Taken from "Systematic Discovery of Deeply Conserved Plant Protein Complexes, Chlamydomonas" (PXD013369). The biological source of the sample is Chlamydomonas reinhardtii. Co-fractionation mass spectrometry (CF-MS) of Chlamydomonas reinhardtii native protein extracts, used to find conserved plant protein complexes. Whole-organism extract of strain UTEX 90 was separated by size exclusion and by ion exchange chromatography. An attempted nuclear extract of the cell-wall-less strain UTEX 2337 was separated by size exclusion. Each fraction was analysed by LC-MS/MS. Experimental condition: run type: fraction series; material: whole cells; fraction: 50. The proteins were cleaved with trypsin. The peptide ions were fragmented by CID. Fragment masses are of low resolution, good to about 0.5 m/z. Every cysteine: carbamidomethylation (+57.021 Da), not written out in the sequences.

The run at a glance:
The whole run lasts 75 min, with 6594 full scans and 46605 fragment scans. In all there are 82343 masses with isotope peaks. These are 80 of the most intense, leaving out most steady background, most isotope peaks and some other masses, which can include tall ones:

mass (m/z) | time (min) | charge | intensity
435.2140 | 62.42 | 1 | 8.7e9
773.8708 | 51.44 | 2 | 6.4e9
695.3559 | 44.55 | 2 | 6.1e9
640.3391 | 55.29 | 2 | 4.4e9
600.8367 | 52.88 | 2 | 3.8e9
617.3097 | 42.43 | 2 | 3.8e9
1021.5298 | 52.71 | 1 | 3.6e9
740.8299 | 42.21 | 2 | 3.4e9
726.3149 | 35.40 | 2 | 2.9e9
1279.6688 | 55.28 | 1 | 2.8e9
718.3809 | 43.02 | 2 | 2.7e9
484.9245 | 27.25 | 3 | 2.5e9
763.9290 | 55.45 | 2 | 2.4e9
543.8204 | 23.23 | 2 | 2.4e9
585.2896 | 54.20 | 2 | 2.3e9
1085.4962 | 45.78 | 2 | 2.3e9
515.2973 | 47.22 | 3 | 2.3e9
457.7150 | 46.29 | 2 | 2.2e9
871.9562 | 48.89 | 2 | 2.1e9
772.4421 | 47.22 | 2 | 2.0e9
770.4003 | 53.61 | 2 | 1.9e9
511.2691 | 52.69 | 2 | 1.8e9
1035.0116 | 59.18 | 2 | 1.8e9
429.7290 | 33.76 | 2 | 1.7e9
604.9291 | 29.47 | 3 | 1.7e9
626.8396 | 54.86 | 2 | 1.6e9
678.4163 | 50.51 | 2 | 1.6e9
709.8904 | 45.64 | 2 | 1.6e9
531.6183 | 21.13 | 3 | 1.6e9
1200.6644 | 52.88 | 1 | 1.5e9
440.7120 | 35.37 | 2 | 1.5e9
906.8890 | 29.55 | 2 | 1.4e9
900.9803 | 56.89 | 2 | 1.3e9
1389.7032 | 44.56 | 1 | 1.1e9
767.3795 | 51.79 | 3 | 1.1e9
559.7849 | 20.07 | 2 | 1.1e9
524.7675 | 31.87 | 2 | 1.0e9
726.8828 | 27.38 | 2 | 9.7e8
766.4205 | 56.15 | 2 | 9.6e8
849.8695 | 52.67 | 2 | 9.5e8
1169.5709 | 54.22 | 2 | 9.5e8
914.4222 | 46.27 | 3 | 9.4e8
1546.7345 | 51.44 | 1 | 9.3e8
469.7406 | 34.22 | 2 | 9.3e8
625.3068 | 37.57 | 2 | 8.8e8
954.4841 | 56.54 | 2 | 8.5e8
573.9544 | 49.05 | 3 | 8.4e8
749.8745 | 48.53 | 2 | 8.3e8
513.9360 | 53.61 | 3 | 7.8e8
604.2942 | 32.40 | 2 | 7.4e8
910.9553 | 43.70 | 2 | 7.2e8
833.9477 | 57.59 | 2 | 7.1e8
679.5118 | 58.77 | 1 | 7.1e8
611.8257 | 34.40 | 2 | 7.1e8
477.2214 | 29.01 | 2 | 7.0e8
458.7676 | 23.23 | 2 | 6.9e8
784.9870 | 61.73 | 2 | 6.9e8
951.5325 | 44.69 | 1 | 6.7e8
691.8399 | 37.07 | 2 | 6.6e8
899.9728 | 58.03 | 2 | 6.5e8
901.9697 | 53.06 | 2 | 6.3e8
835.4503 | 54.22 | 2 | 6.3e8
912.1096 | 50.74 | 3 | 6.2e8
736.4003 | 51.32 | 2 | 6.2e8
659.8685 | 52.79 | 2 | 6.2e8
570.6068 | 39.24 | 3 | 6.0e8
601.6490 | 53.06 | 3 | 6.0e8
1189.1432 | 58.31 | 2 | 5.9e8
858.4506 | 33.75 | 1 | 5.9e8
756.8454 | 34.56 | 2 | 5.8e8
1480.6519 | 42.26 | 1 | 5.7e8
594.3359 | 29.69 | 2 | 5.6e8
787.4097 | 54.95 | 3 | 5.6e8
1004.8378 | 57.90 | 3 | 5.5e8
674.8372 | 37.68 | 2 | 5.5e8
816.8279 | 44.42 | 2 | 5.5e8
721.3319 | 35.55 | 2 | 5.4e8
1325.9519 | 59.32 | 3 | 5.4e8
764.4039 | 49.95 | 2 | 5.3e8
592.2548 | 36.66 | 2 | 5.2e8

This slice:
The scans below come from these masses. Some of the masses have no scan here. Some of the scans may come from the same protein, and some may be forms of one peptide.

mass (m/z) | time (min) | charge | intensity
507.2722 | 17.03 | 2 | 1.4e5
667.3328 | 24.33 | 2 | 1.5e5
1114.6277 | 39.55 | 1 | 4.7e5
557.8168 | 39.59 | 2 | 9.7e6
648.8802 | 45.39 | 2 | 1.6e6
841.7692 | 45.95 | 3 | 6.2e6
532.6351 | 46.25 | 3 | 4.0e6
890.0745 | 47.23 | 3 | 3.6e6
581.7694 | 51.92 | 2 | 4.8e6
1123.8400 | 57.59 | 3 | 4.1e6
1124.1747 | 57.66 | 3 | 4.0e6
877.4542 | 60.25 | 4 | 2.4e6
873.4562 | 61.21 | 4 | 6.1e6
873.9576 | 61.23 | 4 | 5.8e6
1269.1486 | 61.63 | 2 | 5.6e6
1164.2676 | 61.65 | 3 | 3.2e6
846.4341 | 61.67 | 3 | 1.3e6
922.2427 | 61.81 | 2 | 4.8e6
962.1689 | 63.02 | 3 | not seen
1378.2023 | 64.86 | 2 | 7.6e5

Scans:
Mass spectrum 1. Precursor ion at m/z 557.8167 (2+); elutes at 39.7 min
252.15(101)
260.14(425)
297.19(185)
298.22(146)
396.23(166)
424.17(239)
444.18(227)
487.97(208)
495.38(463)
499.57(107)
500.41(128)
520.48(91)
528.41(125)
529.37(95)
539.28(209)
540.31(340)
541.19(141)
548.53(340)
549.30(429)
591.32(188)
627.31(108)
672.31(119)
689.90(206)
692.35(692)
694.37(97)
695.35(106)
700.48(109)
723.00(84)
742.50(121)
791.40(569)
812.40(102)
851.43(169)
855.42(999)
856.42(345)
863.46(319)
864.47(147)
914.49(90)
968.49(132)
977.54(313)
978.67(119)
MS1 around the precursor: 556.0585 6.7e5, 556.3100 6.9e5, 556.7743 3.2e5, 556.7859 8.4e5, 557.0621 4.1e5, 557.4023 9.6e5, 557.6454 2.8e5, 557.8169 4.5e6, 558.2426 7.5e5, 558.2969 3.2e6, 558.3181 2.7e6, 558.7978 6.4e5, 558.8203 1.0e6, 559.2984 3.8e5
Best match: HNYLVLDIK (0.99)
Fragment assignments: y2 at 260.14; y6 at 700.48; y7 at 863.46; y8 at 977.54; b2 at 252.15; b5 at 627.31; b7 at 855.42; b8 at 968.49; precursor-H2O²⁺ at 548.53; b7 iso1 at 856.42; y7 iso1 at 864.47; y8 iso1 at 978.67

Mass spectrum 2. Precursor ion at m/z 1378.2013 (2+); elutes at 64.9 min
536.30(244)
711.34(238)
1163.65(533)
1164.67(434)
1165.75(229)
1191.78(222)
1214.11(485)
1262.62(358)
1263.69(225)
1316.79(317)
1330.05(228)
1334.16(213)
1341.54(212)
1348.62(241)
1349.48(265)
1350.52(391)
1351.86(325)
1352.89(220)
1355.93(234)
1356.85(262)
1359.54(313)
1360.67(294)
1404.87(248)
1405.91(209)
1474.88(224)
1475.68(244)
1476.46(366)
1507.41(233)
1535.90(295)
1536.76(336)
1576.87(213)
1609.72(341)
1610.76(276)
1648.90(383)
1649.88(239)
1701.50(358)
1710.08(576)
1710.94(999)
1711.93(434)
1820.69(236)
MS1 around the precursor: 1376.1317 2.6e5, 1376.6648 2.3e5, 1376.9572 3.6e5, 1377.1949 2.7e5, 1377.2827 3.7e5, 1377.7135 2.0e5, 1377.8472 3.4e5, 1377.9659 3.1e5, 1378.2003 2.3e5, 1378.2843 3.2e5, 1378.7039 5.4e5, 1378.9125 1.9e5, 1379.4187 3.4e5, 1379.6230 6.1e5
Best match: TVVDIDGDGSFLMNVQELATIFIEK picked at isotope +1 (0.85)
Fragment assignments: y4 at 536.30; y10 at 1191.78; y12 at 1404.87; y13 at 1535.90; y14 at 1648.90; b13 at 1350.52; b17 at 1820.69; y12 iso1 at 1405.91; y13 iso1 at 1536.76; y14 iso1 at 1649.88

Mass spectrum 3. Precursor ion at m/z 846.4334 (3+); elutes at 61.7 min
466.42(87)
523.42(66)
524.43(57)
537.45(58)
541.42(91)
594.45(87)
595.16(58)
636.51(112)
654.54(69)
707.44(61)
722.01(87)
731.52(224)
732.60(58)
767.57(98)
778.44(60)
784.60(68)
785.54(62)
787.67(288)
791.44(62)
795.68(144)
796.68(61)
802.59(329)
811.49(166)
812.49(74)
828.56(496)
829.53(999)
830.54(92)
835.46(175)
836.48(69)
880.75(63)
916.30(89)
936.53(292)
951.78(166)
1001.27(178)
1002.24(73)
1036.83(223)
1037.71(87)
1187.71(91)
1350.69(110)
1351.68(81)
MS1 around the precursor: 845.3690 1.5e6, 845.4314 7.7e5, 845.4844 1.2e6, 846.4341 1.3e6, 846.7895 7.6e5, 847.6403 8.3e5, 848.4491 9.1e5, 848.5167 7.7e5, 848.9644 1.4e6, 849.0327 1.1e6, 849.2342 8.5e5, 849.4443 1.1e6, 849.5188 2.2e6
Best match: WISSGGLGSMGFGLPAALGAAVAFDGK (0.90)
Fragment assignments: y4 at 466.42; y5 at 537.45; y6 at 636.51; y7 at 707.44; y8 at 778.44; y9 at 835.46; y13 at 1187.71; y13²⁺ at 594.45; b14 at 1350.69; b17²⁺ at 795.68; b19²⁺ at 880.75; b20²⁺ at 916.30; b21²⁺ at 951.78; b22²⁺ at 1001.27; b23²⁺ at 1036.83; y9 iso1 at 836.48; b14 iso1 at 1351.68

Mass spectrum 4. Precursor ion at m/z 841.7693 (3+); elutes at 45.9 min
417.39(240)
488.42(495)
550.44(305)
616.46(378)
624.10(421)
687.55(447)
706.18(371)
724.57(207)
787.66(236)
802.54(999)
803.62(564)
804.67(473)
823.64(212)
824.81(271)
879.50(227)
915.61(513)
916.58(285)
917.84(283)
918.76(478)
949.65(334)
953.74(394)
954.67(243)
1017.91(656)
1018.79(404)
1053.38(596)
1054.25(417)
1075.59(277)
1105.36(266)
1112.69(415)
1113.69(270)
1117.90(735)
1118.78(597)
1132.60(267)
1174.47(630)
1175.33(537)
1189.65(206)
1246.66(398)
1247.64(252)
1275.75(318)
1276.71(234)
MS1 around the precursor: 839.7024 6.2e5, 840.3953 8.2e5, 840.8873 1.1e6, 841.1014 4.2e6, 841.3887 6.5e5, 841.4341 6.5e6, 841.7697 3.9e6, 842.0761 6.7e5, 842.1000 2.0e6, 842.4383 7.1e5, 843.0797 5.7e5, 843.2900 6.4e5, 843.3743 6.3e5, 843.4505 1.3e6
Best match: ALQGAAKPVIYYGGGCLDAQAELR picked at isotope +2 (0.99)
Fragment assignments: y3 at 417.39; y4 at 488.42; y5 at 616.46; y6 at 687.55; y7 at 802.54; y8 at 915.61; y9 at 1075.59; y10 at 1132.60; y11 at 1189.65; y12 at 1246.66; y12²⁺ at 624.10; y21²⁺ at 1105.36; b10 at 949.65; b11 at 1112.69; b12 at 1275.75; b18²⁺ at 917.84; b19²⁺ at 953.74; b20²⁺ at 1017.91; b21²⁺ at 1053.38; b22²⁺ at 1117.90; b23²⁺ at 1174.47; y7 iso1 at 803.62; y8 iso1 at 916.58; b11 iso1 at 1113.69; y12 iso1 at 1247.64; b12 iso1 at 1276.71

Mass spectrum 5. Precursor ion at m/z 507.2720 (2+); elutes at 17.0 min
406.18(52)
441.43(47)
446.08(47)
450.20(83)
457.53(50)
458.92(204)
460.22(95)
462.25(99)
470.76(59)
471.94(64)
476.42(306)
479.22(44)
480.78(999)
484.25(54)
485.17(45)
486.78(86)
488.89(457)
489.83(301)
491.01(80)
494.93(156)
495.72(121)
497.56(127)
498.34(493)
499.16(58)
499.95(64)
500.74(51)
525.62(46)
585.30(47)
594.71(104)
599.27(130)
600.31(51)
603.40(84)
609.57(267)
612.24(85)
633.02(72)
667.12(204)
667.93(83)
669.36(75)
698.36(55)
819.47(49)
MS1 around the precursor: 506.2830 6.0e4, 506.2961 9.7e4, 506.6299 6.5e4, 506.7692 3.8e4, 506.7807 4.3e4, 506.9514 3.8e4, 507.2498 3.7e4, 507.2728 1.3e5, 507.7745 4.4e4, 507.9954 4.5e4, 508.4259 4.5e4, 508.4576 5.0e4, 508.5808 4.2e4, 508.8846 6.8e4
Best match: SDIVHTVSR (0.75)
Fragment assignments: y4 at 462.25; y5 at 599.27; y6 at 698.36; precursor-H2O²⁺ at 498.34; y5 iso1 at 600.31

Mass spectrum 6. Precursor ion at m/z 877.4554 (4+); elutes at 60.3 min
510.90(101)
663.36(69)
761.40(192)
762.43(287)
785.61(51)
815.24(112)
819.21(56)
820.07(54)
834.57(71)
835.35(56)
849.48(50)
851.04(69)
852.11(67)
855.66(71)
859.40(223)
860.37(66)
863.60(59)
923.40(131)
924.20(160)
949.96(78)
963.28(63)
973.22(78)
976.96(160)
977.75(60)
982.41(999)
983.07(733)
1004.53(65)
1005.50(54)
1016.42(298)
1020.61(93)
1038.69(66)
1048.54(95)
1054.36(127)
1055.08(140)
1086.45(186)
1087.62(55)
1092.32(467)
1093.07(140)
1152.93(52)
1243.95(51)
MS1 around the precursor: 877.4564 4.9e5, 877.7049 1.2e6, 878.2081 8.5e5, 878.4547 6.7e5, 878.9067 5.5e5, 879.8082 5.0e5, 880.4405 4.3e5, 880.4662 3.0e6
Best match: TMLDTPGPYLLEVMVPHIEHVLPM[Oxidation]IPGGASFK picked at isotope +1 (0.70)
Fragment assignments: y7 at 663.36; y9 at 923.40; y10 at 1020.61; y10²⁺ at 510.90; y18²⁺ at 973.22; y19²⁺ at 1038.69; y21²⁺ at 1152.93; y26³⁺ at 949.96; y27³⁺ at 982.41; y29³⁺ at 1054.36; y30³⁺ at 1092.32; b18²⁺ at 1004.53; b22²⁺ at 1243.95

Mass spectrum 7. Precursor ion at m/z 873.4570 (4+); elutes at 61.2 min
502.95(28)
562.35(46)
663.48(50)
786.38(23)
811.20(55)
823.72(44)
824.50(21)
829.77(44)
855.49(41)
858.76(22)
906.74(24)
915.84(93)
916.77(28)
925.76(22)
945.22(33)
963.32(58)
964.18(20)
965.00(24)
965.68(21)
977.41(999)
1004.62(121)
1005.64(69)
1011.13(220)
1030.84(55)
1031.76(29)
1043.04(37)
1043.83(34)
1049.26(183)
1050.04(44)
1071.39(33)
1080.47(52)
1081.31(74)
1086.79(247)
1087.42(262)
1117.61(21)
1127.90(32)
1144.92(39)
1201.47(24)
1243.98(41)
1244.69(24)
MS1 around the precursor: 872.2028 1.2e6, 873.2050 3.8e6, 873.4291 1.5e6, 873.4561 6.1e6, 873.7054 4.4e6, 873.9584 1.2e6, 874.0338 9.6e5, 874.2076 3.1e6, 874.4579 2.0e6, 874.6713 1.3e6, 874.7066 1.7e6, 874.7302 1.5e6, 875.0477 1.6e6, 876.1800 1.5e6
Best match: TMLDTPGPYLLEVMVPHIEHVLPMIPGGASFK picked at isotope +1 (0.90)
Fragment assignments: y7 at 663.48; y10 at 1004.62; y11 at 1117.61; y17²⁺ at 915.84; y19²⁺ at 1030.84; y21²⁺ at 1144.92; y22²⁺ at 1201.47; y29³⁺ at 1049.26; y30³⁺ at 1086.79; b5 at 562.35; b22²⁺ at 1243.98; y10 iso1 at 1005.64

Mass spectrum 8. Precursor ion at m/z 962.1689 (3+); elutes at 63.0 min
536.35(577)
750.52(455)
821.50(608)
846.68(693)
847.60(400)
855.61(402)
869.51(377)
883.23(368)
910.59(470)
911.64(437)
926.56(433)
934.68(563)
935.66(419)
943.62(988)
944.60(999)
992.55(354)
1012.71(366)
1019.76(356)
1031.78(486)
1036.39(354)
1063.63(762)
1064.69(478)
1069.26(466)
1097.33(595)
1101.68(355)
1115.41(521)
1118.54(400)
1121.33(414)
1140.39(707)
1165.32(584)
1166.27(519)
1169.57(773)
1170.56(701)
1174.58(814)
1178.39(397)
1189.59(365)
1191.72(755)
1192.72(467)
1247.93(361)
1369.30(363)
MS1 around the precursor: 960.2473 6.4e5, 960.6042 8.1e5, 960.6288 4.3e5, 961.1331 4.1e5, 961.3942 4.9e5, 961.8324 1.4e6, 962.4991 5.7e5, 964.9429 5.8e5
Best match: KTVVDIDGDGSFLMNVQELATIFIEK picked at isotope +2 (0.85)
Fragment assignments: y4 at 536.35; y6 at 750.52; y7 at 821.50; y8 at 934.68; y9 at 1063.63; y10 at 1191.72; b9 at 943.62; b16²⁺ at 846.68; b17²⁺ at 910.59; b19²⁺ at 1031.78; b23²⁺ at 1247.93; y8 iso1 at 935.66; y9 iso1 at 1064.69; y10 iso1 at 1192.72

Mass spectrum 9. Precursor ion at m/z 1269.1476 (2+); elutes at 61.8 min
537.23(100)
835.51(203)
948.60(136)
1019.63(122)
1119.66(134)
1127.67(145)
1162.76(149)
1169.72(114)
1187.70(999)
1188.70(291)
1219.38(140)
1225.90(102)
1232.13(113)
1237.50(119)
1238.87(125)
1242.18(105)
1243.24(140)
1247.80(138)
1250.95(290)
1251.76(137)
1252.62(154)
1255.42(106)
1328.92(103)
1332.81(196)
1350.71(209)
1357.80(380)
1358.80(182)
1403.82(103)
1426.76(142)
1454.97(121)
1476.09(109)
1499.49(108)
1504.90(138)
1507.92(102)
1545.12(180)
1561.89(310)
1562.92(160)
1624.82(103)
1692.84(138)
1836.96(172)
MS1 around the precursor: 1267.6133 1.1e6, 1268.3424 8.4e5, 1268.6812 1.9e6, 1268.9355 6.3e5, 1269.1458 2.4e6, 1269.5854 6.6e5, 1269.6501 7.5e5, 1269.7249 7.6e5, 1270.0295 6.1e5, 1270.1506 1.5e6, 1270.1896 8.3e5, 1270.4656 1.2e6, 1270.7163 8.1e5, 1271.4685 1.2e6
The same neutral mass as scan 3, at another charge and at about the same time. The peaks in common include scan 3's b14, y5, y9 and y13.
Best match: WISSGGLGSMGFGLPAALGAAVAFDGK (0.90)
Fragment assignments: y5 at 537.23; y9 at 835.51; y10 at 948.60; y11 at 1019.63; y13 at 1187.70; y15 at 1357.80; y16 at 1504.90; y17 at 1561.89; y18 at 1692.84; y20 at 1836.96; y25²⁺ at 1119.66; b13 at 1237.50; b14 at 1350.71; y13-H2O at 1169.72; y13 iso1 at 1188.70; y15 iso1 at 1358.80; y17 iso1 at 1562.92

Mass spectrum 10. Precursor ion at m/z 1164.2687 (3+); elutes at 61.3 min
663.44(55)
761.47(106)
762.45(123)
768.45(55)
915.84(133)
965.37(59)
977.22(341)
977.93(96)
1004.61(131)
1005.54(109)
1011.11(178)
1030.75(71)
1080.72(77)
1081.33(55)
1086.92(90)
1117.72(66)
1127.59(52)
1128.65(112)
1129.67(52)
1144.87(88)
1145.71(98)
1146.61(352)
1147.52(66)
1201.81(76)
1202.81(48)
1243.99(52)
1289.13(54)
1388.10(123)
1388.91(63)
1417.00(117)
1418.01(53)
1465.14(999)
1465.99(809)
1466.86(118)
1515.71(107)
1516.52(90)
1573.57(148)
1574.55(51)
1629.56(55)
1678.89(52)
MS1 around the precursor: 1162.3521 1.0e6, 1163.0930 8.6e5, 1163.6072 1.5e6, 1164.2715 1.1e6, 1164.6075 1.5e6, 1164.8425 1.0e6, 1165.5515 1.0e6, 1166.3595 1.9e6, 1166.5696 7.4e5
Best match: TMLDTPGPYLLEVMVPHIEHVLPMIPGGASFK picked at isotope +1 (0.90)
Fragment assignments: y7 at 663.44; y11 at 1117.72; y17²⁺ at 915.84; y18²⁺ at 965.37; y19²⁺ at 1030.75; y21²⁺ at 1144.87; y25²⁺ at 1388.10; y27²⁺ at 1465.14; y27³⁺ at 977.22; y28²⁺ at 1515.71; y30²⁺ at 1629.56; y30³⁺ at 1086.92; b22²⁺ at 1243.99; b20-H2O²⁺ at 1128.65; y10 or b18²⁺ at 1004.61

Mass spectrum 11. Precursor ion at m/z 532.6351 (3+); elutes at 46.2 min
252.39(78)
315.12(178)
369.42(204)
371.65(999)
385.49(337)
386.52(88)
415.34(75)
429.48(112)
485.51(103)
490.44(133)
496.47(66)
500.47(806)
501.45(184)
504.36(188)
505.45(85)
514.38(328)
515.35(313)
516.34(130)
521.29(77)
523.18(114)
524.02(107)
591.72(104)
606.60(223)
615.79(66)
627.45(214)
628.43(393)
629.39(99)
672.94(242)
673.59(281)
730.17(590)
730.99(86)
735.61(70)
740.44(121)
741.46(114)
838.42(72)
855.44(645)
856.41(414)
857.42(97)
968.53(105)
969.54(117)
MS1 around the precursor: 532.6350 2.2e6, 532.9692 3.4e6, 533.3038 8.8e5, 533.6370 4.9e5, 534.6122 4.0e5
Against scan 1, this peptide measures about 481.26 Da heavier. Recurring here: scan 1's b5, b7 and b8.
Best match: HNYLVLDIKDLPR (0.99)
Fragment assignments: y3 at 385.49; y4 at 500.47; y5 at 628.43; y6²⁺ at 371.65; y8 at 969.54; y8²⁺ at 485.51; y10²⁺ at 591.72; y11²⁺ at 672.94; y12²⁺ at 730.17; b3 at 415.34; b5 at 627.45; b6 at 740.44; b7 at 855.44; b8 at 968.53; b10²⁺ at 606.60; y3 iso1 at 386.52; y4 iso1 at 501.45; y5 iso1 at 629.39

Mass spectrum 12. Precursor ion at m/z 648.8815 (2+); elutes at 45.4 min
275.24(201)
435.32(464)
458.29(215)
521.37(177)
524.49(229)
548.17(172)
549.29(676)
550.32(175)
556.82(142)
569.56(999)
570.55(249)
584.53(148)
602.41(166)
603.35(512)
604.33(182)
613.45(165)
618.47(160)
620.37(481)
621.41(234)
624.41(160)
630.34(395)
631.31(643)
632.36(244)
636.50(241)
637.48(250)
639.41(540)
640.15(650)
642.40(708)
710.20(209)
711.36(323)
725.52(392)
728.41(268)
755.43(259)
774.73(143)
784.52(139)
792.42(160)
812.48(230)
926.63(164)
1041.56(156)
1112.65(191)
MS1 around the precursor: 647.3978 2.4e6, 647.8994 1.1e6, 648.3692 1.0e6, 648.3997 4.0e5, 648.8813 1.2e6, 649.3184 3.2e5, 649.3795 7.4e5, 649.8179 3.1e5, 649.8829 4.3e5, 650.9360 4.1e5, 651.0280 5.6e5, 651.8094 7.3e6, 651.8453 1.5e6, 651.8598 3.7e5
Best match: ALADNSGVPLLVK (0.99)
Fragment assignments: y5 at 569.56; y7 at 725.52; y8 at 812.48; y9 at 926.63; y10 at 1041.56; y10²⁺ at 521.37; y11 at 1112.65; y11²⁺ at 556.82; y12²⁺ at 613.45; b8 at 728.41; b8-NH3 at 711.36; precursor-H2O²⁺ at 640.15; y5 iso1 at 570.55

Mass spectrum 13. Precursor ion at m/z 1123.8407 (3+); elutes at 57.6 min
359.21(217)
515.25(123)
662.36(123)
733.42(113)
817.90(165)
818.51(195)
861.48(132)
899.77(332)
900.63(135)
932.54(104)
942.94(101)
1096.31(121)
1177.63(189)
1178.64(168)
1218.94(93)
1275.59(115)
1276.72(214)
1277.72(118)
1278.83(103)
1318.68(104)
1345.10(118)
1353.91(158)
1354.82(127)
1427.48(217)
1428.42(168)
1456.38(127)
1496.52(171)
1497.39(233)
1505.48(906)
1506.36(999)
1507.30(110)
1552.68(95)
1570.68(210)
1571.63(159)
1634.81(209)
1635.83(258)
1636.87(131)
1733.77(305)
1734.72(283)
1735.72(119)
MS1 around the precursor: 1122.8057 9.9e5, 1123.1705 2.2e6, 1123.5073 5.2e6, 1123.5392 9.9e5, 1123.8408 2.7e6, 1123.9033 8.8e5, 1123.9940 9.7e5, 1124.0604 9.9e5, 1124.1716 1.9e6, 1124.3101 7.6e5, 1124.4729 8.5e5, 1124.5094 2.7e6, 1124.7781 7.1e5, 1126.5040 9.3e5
Best match: ESEWHATQDEEDIYPNFVNMAQAFGVPSR picked at isotope +2 (0.55) or ESEWHATQDEEDIYPN[Deamidated]FVNMAQAFGVPSR picked at isotope +1 (0.20) or ESEWHATQDEEDIYPNFVN[Deamidated]MAQAFGVPSR picked at isotope +1 (0.15)
The extra dalton could be deamidation or an isotope peak.
Fragment assignments (first sequence): y3 at 359.21; y5 at 515.25; y6 at 662.36; y7 at 733.42; y8 at 861.48; y9 at 932.54; y11 at 1177.63; y12 at 1276.72; y15 at 1634.81; y15²⁺ at 817.90; y16²⁺ at 899.77; b13 at 1570.68; b14 at 1733.77; b18²⁺ at 1096.31; b20²⁺ at 1218.94; b23²⁺ at 1353.91; b24²⁺ at 1427.48; b26²⁺ at 1505.48; b13-H2O at 1552.68; y11 iso1 at 1178.64; y12 iso1 at 1277.72; b13 iso1 at 1571.63; y15 iso1 at 1635.83; b14 iso1 at 1734.72

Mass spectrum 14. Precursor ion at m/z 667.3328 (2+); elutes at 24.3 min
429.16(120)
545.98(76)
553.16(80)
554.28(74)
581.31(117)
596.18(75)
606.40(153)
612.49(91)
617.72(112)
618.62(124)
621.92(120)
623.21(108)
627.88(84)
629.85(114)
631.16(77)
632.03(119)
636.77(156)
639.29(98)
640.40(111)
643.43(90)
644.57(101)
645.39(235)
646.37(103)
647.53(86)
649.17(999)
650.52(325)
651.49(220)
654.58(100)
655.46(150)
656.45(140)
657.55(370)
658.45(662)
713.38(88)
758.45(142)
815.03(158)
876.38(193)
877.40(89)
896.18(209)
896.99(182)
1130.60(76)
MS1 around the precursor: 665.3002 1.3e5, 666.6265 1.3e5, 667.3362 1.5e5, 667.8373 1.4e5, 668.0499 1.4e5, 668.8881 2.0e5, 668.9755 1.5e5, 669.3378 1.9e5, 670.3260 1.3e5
Best match: ATEGVYHCIVGK (0.99)
Fragment assignments: y6 at 713.38; y7 at 876.38; y10²⁺ at 581.31; y11²⁺ at 632.03; b7 at 758.45; b10 at 1130.60; precursor-H2O²⁺ at 658.45; y7 iso1 at 877.40

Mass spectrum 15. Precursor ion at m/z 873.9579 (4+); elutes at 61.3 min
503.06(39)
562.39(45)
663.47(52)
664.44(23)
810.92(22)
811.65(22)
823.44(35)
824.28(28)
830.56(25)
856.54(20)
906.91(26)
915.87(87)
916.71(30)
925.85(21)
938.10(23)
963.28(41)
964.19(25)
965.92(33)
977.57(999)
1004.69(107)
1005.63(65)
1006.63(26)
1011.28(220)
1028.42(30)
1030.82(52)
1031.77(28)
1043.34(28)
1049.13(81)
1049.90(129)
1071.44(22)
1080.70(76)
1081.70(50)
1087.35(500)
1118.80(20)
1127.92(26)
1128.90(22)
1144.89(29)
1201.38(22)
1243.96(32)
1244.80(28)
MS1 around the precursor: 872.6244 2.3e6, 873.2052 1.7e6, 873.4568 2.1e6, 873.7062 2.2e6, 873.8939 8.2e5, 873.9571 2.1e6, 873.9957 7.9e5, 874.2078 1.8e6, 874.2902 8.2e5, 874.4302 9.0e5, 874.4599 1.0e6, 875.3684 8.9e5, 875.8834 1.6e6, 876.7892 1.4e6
Best match: TMLDTPGPYLLEVMVPHIEHVLPMIPGGASFK picked at isotope +3 (0.85)
Fragment assignments: y7 at 663.47; y17²⁺ at 915.87; y19²⁺ at 1030.82; y21²⁺ at 1144.89; y22²⁺ at 1201.38; y29³⁺ at 1049.13; b5 at 562.39; b22²⁺ at 1243.96; y10 or b18²⁺ at 1004.69; y7 iso1 at 664.44

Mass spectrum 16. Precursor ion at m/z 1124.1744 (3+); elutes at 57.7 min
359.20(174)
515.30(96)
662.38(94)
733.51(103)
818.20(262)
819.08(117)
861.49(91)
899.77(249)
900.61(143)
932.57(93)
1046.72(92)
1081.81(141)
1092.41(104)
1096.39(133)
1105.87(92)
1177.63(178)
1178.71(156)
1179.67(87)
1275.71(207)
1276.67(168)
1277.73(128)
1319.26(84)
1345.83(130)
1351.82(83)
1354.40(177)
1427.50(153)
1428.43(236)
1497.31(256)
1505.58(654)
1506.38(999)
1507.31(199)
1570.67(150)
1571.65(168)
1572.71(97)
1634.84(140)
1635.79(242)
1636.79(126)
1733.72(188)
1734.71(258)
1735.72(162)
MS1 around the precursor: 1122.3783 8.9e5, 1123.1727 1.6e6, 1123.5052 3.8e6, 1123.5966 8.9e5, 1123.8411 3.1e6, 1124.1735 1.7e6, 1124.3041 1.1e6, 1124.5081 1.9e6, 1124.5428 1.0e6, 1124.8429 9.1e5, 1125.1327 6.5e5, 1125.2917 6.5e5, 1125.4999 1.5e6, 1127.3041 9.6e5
Best match: ESEWHATQDEEDIYPNFVNMAQAFGVPSR picked at isotope +3 (0.70) or ESEWHATQDEEDIYPN[Deamidated]FVNMAQAFGVPSR picked at isotope +2 (0.15)
The extra dalton could be deamidation or an isotope peak.
Fragment assignments (first sequence): y3 at 359.20; y5 at 515.30; y6 at 662.38; y7 at 733.51; y8 at 861.49; y9 at 932.57; y11 at 1177.63; y12 at 1276.67; y15 at 1634.84; y15²⁺ at 818.20; y16²⁺ at 899.77; b13 at 1570.67; b14 at 1733.72; b17²⁺ at 1046.72; b18²⁺ at 1096.39; b24²⁺ at 1427.50; b26²⁺ at 1505.58; y11 iso1 at 1178.71; y12 iso1 at 1277.73; b13 iso1 at 1571.65

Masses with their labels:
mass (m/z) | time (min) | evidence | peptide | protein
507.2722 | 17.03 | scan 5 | SDIVHTVSR (uncertain) | -
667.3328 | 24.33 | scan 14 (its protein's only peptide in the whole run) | ATEGVYHCIVGK | Dynein 11 kDa light chain, flagellar outer arm (Q39579) (rests on one peptide)
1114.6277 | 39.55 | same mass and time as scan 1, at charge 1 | HNYLVLDIK | Acetolactate synthase (O22547)
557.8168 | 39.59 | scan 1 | HNYLVLDIK | Acetolactate synthase (O22547)
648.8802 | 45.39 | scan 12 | ALADNSGVPLLVK | PHOT
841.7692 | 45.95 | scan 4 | ALQGAAKPVIYYGGGCLDAQAELR picked at isotope +2 | Acetolactate synthase (O22547)
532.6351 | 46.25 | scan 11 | HNYLVLDIKDLPR | Acetolactate synthase (O22547)
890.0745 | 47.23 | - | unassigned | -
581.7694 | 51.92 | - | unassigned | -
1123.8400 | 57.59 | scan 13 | ESEWHATQDEEDIYPNFVNMAQAFGVPSR picked at isotope +2 (uncertain) | Acetolactate synthase (O22547)
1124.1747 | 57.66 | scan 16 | ESEWHATQDEEDIYPNFVNMAQAFGVPSR picked at isotope +3 (uncertain) | Acetolactate synthase (O22547), if the peptide is right
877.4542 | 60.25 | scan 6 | TMLDTPGPYLLEVMVPHIEHVLPM[Oxidation]IPGGASFK picked at isotope +1 (uncertain) | Acetolactate synthase (O22547), if the peptide is right
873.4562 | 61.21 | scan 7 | TMLDTPGPYLLEVMVPHIEHVLPMIPGGASFK picked at isotope +1 | Acetolactate synthase (O22547)
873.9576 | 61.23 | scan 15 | TMLDTPGPYLLEVMVPHIEHVLPMIPGGASFK picked at isotope +3 | Acetolactate synthase (O22547)
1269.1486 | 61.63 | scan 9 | WISSGGLGSMGFGLPAALGAAVAFDGK | Acetolactate synthase (O22547)
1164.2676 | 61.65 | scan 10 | TMLDTPGPYLLEVMVPHIEHVLPMIPGGASFK picked at isotope +1 | Acetolactate synthase (O22547)
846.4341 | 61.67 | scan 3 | WISSGGLGSMGFGLPAALGAAVAFDGK | Acetolactate synthase (O22547)
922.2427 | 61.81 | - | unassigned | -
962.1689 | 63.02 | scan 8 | KTVVDIDGDGSFLMNVQELATIFIEK picked at isotope +2 | Acetolactate synthase (O22547)
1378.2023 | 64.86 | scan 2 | TVVDIDGDGSFLMNVQELATIFIEK picked at isotope +1 | Acetolactate synthase (O22547)

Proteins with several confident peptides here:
- Scans 1, 2, 3, 4, 7, 8, 9, 10, 11, 13 and 15: 8 peptides of Acetolactate synthase (CHLRE_09g386758v5, O22547). These scans cover residues 222-234, 296-319, 504-530, 536-561, 598-626 and 640-671 of its 683 residues. Scans 6 and 16 may belong here too.